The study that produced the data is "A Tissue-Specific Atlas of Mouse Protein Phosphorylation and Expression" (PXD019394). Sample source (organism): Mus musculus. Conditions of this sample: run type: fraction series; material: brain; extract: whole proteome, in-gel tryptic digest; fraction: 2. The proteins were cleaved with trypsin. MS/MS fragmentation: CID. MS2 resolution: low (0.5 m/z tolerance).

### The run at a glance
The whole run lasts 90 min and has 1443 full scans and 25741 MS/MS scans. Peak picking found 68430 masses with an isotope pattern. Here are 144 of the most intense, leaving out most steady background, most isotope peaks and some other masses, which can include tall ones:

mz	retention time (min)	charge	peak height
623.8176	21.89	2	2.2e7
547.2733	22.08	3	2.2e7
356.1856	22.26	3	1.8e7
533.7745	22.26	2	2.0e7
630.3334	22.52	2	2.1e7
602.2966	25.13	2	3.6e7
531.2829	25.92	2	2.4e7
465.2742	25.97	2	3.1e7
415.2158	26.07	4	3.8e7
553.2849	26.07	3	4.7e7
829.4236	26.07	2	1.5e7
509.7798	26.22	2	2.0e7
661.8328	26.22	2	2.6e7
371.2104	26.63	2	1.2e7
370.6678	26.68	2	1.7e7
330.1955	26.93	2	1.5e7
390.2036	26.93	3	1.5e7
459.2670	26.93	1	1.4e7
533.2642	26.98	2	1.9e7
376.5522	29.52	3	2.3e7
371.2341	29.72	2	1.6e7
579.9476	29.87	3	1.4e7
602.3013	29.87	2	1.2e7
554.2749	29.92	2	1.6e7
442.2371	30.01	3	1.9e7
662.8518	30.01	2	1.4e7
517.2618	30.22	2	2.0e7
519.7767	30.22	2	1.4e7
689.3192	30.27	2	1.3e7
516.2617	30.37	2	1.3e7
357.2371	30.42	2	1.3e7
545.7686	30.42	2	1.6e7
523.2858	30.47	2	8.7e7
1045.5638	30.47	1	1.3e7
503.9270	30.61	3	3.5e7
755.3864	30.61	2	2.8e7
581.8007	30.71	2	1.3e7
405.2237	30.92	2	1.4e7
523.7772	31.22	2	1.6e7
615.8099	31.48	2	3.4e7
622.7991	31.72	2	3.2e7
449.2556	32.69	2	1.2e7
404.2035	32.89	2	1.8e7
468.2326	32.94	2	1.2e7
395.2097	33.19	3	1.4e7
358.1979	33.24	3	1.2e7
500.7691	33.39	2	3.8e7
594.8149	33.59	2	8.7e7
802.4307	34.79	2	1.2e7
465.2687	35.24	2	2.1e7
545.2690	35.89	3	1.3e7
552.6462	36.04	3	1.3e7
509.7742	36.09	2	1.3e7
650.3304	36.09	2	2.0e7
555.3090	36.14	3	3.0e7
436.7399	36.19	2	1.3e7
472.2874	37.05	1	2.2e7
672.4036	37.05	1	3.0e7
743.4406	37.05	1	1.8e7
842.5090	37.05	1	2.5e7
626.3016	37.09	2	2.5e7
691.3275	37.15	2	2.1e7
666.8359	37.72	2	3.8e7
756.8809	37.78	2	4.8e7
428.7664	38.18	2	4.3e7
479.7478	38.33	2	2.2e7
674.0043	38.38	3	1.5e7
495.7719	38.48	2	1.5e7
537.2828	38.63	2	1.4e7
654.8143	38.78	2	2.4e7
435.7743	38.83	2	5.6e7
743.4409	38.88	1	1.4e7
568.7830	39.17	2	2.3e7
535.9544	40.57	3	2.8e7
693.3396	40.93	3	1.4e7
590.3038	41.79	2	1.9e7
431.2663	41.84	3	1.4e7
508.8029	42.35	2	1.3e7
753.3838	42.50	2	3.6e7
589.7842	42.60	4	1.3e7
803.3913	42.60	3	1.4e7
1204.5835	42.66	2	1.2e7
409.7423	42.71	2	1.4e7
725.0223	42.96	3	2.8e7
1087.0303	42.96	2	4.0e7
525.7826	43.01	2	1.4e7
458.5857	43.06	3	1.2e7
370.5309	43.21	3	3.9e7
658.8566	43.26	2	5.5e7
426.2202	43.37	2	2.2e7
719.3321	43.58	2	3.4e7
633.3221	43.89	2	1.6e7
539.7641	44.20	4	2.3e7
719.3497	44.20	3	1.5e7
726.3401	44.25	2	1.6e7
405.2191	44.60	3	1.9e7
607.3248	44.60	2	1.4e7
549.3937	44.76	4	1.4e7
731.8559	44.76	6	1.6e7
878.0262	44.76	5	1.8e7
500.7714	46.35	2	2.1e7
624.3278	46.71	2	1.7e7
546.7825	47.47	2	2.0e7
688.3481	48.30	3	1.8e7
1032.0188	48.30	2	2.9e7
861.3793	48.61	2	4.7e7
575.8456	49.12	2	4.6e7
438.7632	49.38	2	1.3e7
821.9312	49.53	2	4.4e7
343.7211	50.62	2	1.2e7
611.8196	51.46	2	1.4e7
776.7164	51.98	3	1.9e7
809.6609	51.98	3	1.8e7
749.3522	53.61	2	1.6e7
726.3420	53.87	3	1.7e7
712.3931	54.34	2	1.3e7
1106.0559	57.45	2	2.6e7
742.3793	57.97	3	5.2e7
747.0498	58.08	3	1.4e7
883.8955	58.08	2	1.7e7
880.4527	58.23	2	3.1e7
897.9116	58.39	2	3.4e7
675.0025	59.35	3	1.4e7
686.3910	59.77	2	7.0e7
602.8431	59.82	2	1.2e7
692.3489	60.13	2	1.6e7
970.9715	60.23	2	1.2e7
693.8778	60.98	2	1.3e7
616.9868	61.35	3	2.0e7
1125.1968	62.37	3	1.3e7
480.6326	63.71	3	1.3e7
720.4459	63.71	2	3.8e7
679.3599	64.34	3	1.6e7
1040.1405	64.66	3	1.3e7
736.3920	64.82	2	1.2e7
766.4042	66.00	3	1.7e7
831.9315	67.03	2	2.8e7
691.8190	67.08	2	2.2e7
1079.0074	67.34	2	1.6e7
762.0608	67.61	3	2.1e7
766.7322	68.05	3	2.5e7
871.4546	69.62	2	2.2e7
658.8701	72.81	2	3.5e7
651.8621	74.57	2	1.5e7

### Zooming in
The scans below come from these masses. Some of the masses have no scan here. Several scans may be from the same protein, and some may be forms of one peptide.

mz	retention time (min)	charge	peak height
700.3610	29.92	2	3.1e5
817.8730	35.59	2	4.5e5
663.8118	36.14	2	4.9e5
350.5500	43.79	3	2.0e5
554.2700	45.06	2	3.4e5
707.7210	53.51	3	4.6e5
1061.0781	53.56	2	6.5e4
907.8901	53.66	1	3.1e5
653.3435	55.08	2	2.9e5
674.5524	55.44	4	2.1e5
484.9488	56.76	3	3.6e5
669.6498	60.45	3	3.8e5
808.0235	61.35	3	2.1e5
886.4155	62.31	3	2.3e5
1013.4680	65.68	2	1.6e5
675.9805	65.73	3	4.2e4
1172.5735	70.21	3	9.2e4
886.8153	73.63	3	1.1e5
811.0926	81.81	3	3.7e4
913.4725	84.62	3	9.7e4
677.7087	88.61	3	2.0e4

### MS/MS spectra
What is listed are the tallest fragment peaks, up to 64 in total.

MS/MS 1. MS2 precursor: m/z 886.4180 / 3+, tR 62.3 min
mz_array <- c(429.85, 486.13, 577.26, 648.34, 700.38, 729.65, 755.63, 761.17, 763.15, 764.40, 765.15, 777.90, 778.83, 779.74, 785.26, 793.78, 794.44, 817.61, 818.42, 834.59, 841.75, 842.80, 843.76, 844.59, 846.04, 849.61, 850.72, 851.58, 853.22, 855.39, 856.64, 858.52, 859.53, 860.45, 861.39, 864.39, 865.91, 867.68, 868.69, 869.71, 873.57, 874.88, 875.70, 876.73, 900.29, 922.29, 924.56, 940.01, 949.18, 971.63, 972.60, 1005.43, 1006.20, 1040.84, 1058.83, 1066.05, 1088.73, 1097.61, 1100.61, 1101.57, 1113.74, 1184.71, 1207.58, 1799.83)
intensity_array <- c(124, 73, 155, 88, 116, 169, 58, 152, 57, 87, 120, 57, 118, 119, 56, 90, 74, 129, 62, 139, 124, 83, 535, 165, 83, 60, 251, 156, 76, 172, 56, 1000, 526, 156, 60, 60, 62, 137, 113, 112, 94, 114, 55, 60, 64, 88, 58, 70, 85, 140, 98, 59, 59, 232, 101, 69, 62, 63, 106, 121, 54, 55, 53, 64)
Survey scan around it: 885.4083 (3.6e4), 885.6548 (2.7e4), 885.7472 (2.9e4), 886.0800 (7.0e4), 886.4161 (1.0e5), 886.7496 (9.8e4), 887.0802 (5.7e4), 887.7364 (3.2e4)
Peptide matches: {"VC[Carbamidomethyl]LQDQHYYSYVELPLAC[Carbamidomethyl]QGGR as its M+1 isotope": "moderate", "VC[Carbamidomethyl]LQDQ[Deamidated]HYYSYVELPLAC[Carbamidomethyl]QGGR": "very weak", "VC[Carbamidomethyl]LQ[Deamidated]DQHYYSYVELPLAC[Carbamidomethyl]QGGR": "very weak"}
Deamidation and a 13C precursor both add about 1 Da.
Peaks accounted for, assuming the first:
429.85,y8 2+
577.26,y5
648.34,y6
729.65,b11 2+
761.17,y7
778.83,b12 2+
834.59,b13-H2O 2+
843.76,b13 2+
853.22,y21 3+
858.52,y8
859.53,y8 13C
864.39,b7-NH3
900.29,b14 2+
971.63,y9
972.60,y9 13C
1040.84,b17 2+
1100.61,y10
1184.71,b19 2+
1207.58,b9

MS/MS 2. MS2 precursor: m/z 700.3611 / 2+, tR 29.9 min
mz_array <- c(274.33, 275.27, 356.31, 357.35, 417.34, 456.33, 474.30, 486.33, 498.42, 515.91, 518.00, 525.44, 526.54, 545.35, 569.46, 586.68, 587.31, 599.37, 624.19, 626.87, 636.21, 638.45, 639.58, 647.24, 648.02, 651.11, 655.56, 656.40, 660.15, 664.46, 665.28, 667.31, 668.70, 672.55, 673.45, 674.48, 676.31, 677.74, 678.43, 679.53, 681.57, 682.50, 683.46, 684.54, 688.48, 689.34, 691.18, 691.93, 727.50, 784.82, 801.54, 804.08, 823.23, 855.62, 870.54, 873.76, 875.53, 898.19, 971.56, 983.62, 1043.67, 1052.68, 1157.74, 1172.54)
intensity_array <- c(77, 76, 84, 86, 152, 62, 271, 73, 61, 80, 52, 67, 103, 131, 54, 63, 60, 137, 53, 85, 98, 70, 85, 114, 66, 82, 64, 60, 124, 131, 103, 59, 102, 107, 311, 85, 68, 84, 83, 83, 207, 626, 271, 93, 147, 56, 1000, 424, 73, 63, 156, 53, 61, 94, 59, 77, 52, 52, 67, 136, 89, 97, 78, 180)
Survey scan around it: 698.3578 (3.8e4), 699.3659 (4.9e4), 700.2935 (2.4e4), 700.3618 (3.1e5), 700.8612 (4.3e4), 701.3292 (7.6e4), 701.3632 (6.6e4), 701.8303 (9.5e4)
Peptide matches: {"EEPLEEKQNKR": "moderate"}
Peaks accounted for:
356.31,b3
417.34,y3
545.35,y4
636.21,y10 2+
655.56,y5-H2O
673.45,y5
674.48,y5 13C
691.18,precursor-H2O 2+
727.50,b6
855.62,b7
983.62,b8

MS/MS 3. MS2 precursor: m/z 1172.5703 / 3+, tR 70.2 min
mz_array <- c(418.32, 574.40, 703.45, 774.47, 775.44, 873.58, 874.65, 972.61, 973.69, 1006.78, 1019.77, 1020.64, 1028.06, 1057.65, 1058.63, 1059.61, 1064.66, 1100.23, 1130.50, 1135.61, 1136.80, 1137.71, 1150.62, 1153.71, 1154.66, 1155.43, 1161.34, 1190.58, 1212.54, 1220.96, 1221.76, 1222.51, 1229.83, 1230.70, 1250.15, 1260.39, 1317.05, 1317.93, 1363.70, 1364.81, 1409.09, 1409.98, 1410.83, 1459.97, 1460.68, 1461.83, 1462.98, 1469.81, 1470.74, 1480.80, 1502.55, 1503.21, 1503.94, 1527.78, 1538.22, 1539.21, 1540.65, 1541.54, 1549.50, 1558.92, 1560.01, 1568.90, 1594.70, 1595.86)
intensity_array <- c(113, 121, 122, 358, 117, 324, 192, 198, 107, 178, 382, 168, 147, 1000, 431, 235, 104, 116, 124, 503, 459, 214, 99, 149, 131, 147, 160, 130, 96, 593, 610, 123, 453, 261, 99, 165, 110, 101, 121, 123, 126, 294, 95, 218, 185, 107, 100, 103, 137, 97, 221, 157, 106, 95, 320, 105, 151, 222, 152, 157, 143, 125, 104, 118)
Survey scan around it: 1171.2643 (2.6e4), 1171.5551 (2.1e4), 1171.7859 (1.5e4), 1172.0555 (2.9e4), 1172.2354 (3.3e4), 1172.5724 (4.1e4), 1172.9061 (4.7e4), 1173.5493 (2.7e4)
Peptide matches: {"QGAALASVGQLHLAWHEGLDQ[Deamidated]C[Carbamidomethyl]DPGWLADGSVR": "weak"}
Peaks accounted for:
418.32,y4
873.58,y16 2+
1028.06,b20 2+
1057.65,y10
1058.63,y10 13C
1100.23,y19 2+
1135.61,y20 2+
1229.83,b23 2+
1317.05,y23 2+
1409.98,y25 2+
1502.55,y27 2+
1503.94,b15
1538.22,y28 2+
1594.70,y29 2+

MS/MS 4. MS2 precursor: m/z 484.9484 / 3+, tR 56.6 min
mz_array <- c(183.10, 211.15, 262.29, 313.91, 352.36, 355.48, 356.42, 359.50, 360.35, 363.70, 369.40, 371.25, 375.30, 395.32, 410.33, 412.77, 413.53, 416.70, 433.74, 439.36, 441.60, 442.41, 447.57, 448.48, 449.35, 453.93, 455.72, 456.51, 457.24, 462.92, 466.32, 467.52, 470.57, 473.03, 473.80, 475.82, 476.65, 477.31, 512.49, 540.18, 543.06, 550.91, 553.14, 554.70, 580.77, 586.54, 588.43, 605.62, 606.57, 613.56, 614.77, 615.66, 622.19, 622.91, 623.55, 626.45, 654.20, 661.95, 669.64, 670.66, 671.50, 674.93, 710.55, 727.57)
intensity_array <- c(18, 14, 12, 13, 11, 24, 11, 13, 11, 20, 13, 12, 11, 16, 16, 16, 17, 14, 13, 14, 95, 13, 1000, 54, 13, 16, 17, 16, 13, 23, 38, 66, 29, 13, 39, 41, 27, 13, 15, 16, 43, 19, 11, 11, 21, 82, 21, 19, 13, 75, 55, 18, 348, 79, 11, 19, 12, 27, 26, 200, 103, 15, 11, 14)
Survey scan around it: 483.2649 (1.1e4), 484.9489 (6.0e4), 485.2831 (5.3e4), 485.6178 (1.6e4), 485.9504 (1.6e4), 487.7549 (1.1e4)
Peptide matches: {"LPASLFVVNHISR": "very strong"}
Peaks accounted for:
441.60,y12-H2O 3+ or y12-NH3 3+
447.57,y12 3+
543.06,y9 2+
586.54,y10 2+
622.19,y11 2+
670.66,y12 2+

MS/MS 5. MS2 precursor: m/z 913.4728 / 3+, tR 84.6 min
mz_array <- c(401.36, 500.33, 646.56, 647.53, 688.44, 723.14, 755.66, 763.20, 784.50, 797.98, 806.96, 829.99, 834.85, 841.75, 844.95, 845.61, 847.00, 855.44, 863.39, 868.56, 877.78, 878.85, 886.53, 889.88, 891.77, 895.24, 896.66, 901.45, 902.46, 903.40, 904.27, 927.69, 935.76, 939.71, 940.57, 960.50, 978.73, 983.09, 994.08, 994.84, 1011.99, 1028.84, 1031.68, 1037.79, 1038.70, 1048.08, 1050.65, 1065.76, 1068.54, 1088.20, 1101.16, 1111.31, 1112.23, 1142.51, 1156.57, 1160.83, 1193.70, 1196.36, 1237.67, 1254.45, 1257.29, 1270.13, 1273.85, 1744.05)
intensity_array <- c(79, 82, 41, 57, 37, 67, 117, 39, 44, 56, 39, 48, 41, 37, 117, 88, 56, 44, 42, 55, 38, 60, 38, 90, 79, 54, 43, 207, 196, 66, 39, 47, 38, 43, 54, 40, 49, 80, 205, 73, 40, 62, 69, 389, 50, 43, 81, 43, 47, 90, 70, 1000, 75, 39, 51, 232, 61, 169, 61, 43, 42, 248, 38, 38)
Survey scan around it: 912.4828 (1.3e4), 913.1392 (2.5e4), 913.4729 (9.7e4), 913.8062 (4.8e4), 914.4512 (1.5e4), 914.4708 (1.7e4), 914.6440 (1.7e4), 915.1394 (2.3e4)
Peptide matches: {"QAFAVFSGELDQYHLYLPLIQER as its M+1 isotope": "weak", "QAFAVFSGELDQ[Deamidated]YHLYLPLIQER": "very weak"}
Deamidation and a 13C precursor both add about 1 Da.
Peaks accounted for, assuming the first:
401.36,b4-NH3
500.33,b5-NH3
723.14,y11 2+
755.66,y6
868.56,y7
901.45,y14 2+
935.76,b16 2+
994.08,y16 2+
1031.68,y8
1037.79,y17 2+
1050.65,b10
1088.20,b19-H2O 2+
1111.31,y18 2+
1160.83,y19 2+
1196.36,y20 2+
1270.13,y21 2+

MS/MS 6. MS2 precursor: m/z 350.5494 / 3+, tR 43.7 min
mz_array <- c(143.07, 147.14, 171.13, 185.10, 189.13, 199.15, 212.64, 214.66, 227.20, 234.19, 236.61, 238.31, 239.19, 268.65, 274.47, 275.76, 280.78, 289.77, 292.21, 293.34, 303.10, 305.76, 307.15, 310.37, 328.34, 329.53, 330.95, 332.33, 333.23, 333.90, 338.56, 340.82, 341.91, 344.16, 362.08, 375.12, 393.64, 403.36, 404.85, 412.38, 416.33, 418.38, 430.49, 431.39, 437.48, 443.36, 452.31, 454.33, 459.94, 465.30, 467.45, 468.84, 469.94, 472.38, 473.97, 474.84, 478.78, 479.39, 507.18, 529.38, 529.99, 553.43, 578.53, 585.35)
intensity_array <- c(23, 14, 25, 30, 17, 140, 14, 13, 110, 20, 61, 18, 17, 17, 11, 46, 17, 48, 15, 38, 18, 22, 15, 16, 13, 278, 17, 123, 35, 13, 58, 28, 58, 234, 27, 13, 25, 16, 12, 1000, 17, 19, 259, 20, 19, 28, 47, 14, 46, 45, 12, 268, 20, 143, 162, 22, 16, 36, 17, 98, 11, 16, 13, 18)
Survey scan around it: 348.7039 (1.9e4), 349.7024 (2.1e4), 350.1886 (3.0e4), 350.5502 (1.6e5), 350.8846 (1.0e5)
Peptide matches: {"LLTHLPLDK": "very strong"}
Peaks accounted for:
199.15,a2
227.20,b2
289.77,b5 2+
293.34,y5 2+
329.53,b6-H2O 2+
412.38,y7 2+
452.31,b8 2+
465.30,b4
468.84,y8 2+
472.38,y4

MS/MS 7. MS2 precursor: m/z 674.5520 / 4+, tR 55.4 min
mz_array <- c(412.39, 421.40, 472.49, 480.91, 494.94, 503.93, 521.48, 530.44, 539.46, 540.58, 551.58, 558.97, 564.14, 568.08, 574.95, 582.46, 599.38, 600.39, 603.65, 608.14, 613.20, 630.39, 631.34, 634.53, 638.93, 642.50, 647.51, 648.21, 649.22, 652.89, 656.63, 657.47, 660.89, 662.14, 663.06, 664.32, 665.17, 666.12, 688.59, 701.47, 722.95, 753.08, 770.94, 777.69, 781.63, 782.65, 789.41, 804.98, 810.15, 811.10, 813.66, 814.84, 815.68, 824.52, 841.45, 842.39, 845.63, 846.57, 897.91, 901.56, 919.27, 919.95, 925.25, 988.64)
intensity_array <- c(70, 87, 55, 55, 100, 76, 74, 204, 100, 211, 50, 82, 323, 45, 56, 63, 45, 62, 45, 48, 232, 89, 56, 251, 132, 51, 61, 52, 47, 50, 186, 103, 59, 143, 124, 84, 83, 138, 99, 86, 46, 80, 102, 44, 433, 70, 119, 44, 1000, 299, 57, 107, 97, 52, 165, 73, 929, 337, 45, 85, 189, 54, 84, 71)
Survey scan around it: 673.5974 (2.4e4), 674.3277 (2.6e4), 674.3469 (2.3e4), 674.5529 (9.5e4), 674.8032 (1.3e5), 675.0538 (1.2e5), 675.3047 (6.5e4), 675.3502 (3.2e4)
Peptide matches: {"EKQPDNFFAGGEDC[Carbamidomethyl]VVM[Oxidation]VAHESGR": "very strong"}
Peaks accounted for:
539.46,b9 2+
540.58,y15 3+
564.14,y16 3+
613.20,y17 3+
660.89,b12 2+
662.14,y18 3+
688.59,y12 2+
770.94,y21 3+
781.63,y14 2+
789.41,b14-H2O 2+
810.15,y15 2+
841.45,b7-H2O or b23 3+
845.63,y16 2+
919.27,y17 2+

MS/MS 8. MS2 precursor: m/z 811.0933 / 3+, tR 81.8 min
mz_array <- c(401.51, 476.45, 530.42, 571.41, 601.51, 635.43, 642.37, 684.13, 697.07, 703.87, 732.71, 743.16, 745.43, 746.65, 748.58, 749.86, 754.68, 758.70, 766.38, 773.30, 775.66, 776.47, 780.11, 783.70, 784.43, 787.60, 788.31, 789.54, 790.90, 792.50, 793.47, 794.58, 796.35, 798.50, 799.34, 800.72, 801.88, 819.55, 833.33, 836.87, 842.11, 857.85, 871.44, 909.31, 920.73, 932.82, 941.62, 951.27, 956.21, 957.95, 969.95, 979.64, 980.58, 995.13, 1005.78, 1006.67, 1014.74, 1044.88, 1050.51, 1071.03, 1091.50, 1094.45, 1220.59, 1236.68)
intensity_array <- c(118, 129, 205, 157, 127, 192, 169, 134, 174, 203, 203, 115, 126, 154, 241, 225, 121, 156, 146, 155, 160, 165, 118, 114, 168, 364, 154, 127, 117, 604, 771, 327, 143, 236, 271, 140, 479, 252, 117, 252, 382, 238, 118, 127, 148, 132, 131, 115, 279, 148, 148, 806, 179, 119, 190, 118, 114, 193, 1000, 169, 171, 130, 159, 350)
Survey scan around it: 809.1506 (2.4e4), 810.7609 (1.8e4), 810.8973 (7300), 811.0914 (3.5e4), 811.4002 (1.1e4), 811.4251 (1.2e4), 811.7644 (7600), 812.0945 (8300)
Peptide matches: {"ALFALLEVPKGDDELAIDVMDR as its M+1 isotope": "very strong"}
Peaks accounted for:
635.43,y5
748.58,y6
749.86,y20 3+ or b14 2+
758.70,b7
787.60,y14 2+
819.55,y7
842.11,b16 2+
857.85,b8
932.82,y8
956.21,b18 2+
1005.78,b19 2+ or y18-H2O 2+
1014.74,y18 2+
1050.51,y19 2+

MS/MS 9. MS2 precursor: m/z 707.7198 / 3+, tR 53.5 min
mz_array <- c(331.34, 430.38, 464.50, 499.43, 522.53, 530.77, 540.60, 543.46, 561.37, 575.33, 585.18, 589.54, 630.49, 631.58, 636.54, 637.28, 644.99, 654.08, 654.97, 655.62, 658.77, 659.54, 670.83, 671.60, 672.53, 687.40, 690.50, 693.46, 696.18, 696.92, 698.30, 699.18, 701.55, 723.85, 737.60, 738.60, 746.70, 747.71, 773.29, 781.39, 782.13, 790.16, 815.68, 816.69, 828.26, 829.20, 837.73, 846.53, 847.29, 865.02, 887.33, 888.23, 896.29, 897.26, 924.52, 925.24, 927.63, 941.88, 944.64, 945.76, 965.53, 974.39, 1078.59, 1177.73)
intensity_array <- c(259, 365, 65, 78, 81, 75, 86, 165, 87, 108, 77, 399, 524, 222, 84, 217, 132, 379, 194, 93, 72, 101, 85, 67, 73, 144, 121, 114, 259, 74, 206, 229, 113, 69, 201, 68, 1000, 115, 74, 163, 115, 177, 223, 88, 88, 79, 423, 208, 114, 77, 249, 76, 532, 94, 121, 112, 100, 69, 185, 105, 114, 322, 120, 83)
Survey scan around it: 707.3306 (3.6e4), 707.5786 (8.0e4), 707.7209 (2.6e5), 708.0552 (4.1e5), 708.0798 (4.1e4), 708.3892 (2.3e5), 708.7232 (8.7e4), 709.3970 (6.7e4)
Peptide matches: {"KGTVLC[Carbamidomethyl]GPPPAVENASLVGVR": "very strong"}
Peaks accounted for:
331.34,y3
430.38,y4
499.43,b5
522.53,y10 2+
543.46,y5
589.54,b12 2+
630.49,y6
631.58,y6 13C
644.99,b13-H2O 2+
654.08,b13 2+
659.54,b6
701.55,y7
737.60,b15-H2O 2+
746.70,b15 2+
790.16,b16 2+
815.68,y8
816.69,y8 13C
837.73,b17-H2O 2+
846.53,b17 2+
896.29,b18 2+
924.52,b19 2+
927.63,y9-NH3
944.64,y9
945.76,y9 13C
974.39,b20 2+
1078.59,b11
1177.73,b12

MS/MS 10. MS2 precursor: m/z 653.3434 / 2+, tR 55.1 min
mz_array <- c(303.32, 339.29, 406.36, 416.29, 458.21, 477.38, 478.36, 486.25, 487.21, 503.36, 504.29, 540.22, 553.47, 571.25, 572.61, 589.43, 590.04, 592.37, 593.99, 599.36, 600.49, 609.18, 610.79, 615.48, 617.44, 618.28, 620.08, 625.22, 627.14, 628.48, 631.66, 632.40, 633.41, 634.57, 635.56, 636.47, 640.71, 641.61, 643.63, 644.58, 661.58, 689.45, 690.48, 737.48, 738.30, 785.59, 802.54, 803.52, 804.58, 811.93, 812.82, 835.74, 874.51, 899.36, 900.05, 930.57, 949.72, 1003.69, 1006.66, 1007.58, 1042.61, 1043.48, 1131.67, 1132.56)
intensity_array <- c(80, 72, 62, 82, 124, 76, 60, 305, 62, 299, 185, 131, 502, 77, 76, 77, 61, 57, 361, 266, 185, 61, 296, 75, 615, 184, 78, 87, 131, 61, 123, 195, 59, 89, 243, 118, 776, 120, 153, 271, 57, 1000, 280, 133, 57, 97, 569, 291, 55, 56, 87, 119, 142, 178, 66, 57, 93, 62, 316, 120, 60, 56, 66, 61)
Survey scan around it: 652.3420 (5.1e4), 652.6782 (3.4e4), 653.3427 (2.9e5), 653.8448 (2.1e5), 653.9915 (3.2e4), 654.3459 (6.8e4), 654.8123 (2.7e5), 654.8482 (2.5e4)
Peptide matches: {"EAVGFLGESLQR": "very strong"}
Peaks accounted for:
303.32,y2
339.29,b4-H2O
416.29,y3
486.25,b5-H2O
487.21,b5-H2O 13C
503.36,y4
504.29,b5
553.47,y10 2+
599.36,b6-H2O
615.48,y5-NH3
617.44,b6
618.28,b6 13C
632.40,y5
633.41,y5 13C
644.58,precursor-H2O 2+
689.45,y6
690.48,y6 13C
785.59,y7-NH3 or b8-H2O
802.54,y7
803.52,b8
804.58,b8 13C
949.72,y8
1003.69,b10
1006.66,y9
1007.58,y9 13C
1131.67,b11

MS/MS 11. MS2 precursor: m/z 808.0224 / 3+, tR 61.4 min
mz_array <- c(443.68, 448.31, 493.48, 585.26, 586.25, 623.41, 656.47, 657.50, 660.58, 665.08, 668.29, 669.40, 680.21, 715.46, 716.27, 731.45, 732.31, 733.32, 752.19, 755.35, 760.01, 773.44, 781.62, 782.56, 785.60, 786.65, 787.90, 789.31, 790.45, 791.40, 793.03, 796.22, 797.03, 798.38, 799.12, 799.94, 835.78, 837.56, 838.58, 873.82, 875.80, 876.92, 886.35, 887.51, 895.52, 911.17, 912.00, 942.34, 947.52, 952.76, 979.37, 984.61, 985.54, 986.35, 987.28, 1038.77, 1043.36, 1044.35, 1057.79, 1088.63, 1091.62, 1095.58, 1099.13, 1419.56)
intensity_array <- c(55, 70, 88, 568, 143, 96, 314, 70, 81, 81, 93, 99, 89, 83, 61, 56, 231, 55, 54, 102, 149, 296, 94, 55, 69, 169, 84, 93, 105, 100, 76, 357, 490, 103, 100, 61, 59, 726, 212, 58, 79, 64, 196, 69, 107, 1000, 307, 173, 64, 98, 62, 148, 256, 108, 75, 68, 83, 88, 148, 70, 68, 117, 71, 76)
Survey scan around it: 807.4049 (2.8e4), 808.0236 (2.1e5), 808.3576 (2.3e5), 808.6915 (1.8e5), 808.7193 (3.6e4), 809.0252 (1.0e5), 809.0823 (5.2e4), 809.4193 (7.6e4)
Peptide matches: {"QPDNFFAGGEDC[Carbamidomethyl]VVMVAHESGR": "very strong"}
Peaks accounted for:
443.68,y8 2+
448.31,y4
493.48,y9 2+
585.26,y5
586.25,y5 13C
656.47,y6
657.50,y6 13C
680.21,y12 2+
731.45,b6-H2O
732.31,b6-NH3
733.32,b6-NH3 13C
755.35,y7
773.44,y14 2+
793.03,y15-H2O 2+
837.56,y16 2+
886.35,y8
887.51,y8 13C
911.17,y17 2+
984.61,y18 2+
985.54,y9
986.35,y9 13C
1099.13,y20 2+
1419.56,b13-H2O

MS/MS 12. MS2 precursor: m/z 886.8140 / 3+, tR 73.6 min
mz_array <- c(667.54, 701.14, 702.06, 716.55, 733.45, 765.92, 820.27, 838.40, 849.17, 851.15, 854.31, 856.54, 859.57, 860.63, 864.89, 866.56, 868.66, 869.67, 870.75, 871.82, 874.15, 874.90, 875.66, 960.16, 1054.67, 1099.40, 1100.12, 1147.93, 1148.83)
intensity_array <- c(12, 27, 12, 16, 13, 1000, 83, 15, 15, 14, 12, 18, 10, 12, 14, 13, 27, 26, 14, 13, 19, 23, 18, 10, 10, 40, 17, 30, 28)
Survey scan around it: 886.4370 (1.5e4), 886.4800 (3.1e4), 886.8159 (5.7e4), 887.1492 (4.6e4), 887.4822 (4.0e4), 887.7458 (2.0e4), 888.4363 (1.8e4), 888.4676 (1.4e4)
Peptide matches: none found

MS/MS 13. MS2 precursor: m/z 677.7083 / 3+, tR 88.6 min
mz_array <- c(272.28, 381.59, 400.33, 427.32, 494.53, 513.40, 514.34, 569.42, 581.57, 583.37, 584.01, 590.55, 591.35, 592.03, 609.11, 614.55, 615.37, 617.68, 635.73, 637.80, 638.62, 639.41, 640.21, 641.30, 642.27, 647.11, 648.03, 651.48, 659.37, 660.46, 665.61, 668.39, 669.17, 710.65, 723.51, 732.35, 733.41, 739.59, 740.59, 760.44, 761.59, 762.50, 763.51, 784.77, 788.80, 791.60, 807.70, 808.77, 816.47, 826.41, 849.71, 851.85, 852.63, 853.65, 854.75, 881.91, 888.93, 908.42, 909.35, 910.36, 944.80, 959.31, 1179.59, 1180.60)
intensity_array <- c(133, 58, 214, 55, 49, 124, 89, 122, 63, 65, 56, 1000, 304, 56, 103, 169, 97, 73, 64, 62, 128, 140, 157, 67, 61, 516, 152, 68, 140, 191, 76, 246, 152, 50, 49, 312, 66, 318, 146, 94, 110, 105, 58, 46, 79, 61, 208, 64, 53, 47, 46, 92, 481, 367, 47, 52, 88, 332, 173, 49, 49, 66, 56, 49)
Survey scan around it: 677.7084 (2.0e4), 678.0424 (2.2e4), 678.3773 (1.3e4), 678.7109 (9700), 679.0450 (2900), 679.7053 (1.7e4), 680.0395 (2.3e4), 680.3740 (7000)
Peptide matches: {"AALAELVALPC[Propionamide]FFTLQPR": "moderate"}
Peaks accounted for:
272.28,y2
400.33,y3
513.40,y4
569.42,b6
590.55,y9 2+
614.55,y5
647.11,y10 2+
668.39,b7
732.35,y12 2+
739.59,b8
740.59,b8 13C
761.59,y6
807.70,b15-H2O 2+
816.47,b15 2+
852.63,b9
888.93,y15 2+
908.42,y7
909.35,y7 13C
1179.59,y9
1180.60,y9 13C

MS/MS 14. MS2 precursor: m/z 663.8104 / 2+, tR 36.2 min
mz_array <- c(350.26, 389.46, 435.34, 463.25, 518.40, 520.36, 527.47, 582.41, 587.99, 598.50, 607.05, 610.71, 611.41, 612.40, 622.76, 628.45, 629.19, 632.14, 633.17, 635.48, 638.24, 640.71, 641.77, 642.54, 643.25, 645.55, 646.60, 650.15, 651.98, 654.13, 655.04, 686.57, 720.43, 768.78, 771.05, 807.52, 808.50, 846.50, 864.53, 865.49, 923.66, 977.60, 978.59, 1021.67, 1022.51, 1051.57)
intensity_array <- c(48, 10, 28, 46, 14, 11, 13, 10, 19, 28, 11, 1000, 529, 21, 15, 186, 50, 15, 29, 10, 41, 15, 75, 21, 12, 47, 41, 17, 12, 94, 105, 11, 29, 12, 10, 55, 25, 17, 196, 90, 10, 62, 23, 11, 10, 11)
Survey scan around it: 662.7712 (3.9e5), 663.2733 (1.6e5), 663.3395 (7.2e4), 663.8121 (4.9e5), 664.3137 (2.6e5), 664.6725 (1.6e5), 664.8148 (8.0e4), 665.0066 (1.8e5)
Peptide matches: {"YGEIGSSDEITR": "very strong"}
Peaks accounted for:
350.26,b3
435.34,a4
463.25,b4
518.40,y4
655.04,precursor-H2O 2+
720.43,y6
807.52,y7
808.50,y7 13C
864.53,y8
865.49,y8 13C
977.60,y9
978.59,y9 13C
1051.57,b10

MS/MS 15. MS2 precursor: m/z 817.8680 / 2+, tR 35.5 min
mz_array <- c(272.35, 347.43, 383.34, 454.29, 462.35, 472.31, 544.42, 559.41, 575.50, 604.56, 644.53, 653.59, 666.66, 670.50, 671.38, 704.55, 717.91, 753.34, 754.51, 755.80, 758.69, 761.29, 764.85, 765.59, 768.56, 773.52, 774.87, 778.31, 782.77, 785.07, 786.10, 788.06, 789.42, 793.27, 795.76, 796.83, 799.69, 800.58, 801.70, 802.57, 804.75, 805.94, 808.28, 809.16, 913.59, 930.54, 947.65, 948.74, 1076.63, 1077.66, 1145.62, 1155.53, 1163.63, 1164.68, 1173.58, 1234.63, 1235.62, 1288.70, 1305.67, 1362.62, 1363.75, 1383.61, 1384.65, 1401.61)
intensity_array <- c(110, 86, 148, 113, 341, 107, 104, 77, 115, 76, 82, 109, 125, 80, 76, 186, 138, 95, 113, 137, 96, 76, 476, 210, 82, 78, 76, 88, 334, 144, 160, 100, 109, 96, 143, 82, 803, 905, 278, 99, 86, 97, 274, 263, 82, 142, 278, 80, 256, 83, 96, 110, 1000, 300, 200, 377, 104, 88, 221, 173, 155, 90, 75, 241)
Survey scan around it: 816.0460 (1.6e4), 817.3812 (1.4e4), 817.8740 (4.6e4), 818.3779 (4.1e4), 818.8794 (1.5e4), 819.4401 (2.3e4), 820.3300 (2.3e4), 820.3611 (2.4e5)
Peptide matches: {"EAEAASENEEIDISK": "strong"}
Peaks accounted for:
347.43,y3
454.29,b5-H2O
462.35,y4
472.31,b5
559.41,b6
575.50,y5
653.59,y12 2+
704.55,y6
717.91,y13 2+
753.34,y14 2+
930.54,y8-NH3
947.65,y8
948.74,y8 13C
1076.63,y9
1077.66,y9 13C
1145.62,y10-H2O or a11
1155.53,b11-H2O
1163.63,y10
1164.68,y10 13C
1173.58,b11
1234.63,y11
1235.62,y11 13C
1288.70,b12 or y12-NH3
1305.67,y12
1383.61,b13-H2O
1401.61,b13

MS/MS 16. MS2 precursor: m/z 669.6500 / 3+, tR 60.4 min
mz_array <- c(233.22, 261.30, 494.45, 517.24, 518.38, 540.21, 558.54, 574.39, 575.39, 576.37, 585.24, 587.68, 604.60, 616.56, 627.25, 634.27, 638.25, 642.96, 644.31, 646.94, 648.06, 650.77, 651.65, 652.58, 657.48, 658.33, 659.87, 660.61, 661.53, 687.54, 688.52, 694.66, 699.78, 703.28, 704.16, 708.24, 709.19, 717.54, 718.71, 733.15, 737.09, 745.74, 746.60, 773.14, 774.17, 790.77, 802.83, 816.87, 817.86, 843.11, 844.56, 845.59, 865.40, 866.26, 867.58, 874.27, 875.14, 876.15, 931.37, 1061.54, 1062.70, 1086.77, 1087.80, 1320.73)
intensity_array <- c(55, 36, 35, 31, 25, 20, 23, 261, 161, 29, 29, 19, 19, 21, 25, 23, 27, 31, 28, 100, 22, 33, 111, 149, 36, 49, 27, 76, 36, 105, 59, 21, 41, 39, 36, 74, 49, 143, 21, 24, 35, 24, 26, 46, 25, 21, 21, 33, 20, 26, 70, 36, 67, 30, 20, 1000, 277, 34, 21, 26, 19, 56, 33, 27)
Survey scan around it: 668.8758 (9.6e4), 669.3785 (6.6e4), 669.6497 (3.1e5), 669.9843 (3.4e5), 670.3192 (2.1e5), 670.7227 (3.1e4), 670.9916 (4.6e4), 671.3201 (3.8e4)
Peptide matches: {"FINSFGHEN[Deamidated]SWIGLNDR": "strong"}
Peaks accounted for:
233.22,a2
261.30,b2
517.24,y4
574.39,y5
687.54,y6
688.52,y6 13C
717.54,b12 2+
874.27,y15 2+
1320.73,b11

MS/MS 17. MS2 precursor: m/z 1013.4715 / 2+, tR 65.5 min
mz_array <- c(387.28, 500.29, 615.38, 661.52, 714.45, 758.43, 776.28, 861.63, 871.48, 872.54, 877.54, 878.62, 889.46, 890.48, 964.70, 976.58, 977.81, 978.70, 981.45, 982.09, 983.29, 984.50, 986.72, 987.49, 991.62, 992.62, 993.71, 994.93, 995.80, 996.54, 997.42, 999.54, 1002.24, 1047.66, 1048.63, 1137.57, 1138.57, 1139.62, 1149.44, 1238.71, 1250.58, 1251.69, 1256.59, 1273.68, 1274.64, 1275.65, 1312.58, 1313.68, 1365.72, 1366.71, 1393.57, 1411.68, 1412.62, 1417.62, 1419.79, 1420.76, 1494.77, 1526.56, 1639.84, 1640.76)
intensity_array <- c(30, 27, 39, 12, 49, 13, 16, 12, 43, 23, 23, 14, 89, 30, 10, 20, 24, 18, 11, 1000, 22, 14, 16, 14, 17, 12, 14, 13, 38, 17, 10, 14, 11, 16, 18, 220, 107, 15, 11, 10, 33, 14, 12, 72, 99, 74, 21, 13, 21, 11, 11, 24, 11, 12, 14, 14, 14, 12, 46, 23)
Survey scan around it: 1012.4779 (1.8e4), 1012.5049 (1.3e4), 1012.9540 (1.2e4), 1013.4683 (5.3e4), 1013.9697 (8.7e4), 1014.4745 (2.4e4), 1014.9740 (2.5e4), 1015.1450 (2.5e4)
Peptide matches: {"SDLSEEDLPYYVDLPDR": "very strong"}
Peaks accounted for:
387.28,y3
500.29,y4
615.38,y5
714.45,y6
871.48,b8-H2O
872.54,b8-H2O 13C
877.54,y7
878.62,y7 13C
889.46,b8
890.48,b8 13C
1137.57,y9
1138.57,y9 13C
1250.58,y10
1251.69,y10 13C
1312.58,b11
1313.68,b11 13C
1365.72,y11
1366.71,y11 13C
1411.68,b12
1412.62,b12 13C
1639.84,b14
1640.76,b14 13C

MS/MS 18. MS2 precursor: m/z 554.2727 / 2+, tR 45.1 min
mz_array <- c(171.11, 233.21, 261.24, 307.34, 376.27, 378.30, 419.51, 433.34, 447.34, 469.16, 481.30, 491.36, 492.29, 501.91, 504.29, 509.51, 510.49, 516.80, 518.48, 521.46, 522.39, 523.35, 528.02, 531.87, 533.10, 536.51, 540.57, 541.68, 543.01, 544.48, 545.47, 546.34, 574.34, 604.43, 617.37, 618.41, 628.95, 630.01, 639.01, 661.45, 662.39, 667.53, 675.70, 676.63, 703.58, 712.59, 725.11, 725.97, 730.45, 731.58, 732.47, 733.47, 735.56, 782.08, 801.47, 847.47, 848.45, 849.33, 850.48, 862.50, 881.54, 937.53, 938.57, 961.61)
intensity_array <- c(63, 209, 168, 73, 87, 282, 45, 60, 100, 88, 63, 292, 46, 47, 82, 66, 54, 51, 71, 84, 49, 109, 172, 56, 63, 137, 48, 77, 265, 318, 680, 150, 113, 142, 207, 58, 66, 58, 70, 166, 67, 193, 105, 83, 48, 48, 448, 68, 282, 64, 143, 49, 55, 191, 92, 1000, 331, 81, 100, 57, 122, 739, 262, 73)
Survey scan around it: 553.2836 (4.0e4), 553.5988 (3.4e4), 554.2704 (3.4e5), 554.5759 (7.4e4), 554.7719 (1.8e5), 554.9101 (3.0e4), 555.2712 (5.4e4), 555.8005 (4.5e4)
Peptide matches: {"FLDADLEER": "strong"}
Peaks accounted for:
233.21,a2
261.24,b2
376.27,b3
433.34,y3
447.34,b4
545.47,precursor-H2O 2+
546.34,y4
661.45,y5
662.39,y5 13C
732.47,y6
733.47,y6 13C
847.47,y7
848.45,y7 13C

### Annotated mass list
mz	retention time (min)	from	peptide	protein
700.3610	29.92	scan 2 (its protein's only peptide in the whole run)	EEPLEEKQNKR (uncertain)	Stard9, if the peptide is right (rests on one peptide)
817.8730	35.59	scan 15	EAEAASENEEIDISK	Fryl
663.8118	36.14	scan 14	YGEIGSSDEITR	Dop1b
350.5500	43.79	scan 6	LLTHLPLDK	Fryl
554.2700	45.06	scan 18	FLDADLEER	Dop1b
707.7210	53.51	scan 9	KGTVLC[Carbamidomethyl]GPPPAVENASLVGVR	Ncan
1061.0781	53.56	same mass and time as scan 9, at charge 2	KGTVLC[Carbamidomethyl]GPPPAVENASLVGVR	Ncan
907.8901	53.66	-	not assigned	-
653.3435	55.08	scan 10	EAVGFLGESLQR	Fryl
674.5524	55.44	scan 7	EKQPDNFFAGGEDC[Carbamidomethyl]VVM[Oxidation]VAHESGR	Ncan
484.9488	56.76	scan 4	LPASLFVVNHISR	Dop1b
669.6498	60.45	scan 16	FINSFGHEN[Deamidated]SWIGLNDR	Ncan
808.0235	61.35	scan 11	QPDNFFAGGEDC[Carbamidomethyl]VVMVAHESGR	Ncan
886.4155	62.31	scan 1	VC[Carbamidomethyl]LQDQHYYSYVELPLAC[Carbamidomethyl]QGGR as its M+1 isotope (uncertain)	Plxnb1
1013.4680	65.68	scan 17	SDLSEEDLPYYVDLPDR	Dop1b
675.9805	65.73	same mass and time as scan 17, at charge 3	SDLSEEDLPYYVDLPDR	Dop1b
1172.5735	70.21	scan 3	QGAALASVGQLHLAWHEGLDQ[Deamidated]C[Carbamidomethyl]DPGWLADGSVR (only a guess)	Ncan, if the peptide is right
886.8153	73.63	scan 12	not assigned	-
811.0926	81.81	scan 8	ALFALLEVPKGDDELAIDVMDR as its M+1 isotope	Fryl
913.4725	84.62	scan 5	QAFAVFSGELDQYHLYLPLIQER as its M+1 isotope (uncertain)	Dop1b
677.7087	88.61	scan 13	AALAELVALPC[Propionamide]FFTLQPR (uncertain)	Ncan, if the peptide is right

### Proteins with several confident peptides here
- Scans 4, 5, 14, 17 and 18: 5 peptides of Protein DOP1B (Dop1b, Q3UHQ6). These scans cover residues 197-209, 348-356, 1080-1096, 2031-2053 and 2211-2222 of its 2295 residues.
- Scans 6, 8, 10 and 15: 4 peptides of FRY like transcription coactivator (Fryl, F8VQ05). These scans cover residues 715-736, 2030-2038, 2727-2738 and 2875-2889 of its 3007 residues.
- Scans 7, 9, 11 and 16: 4 peptides of Neurocan core protein (Ncan, P55066). These scans cover residues 1086-1102, 1123-1146 and 1162-1182 of its 1268 residues. Scans 3 and 13 may belong here too.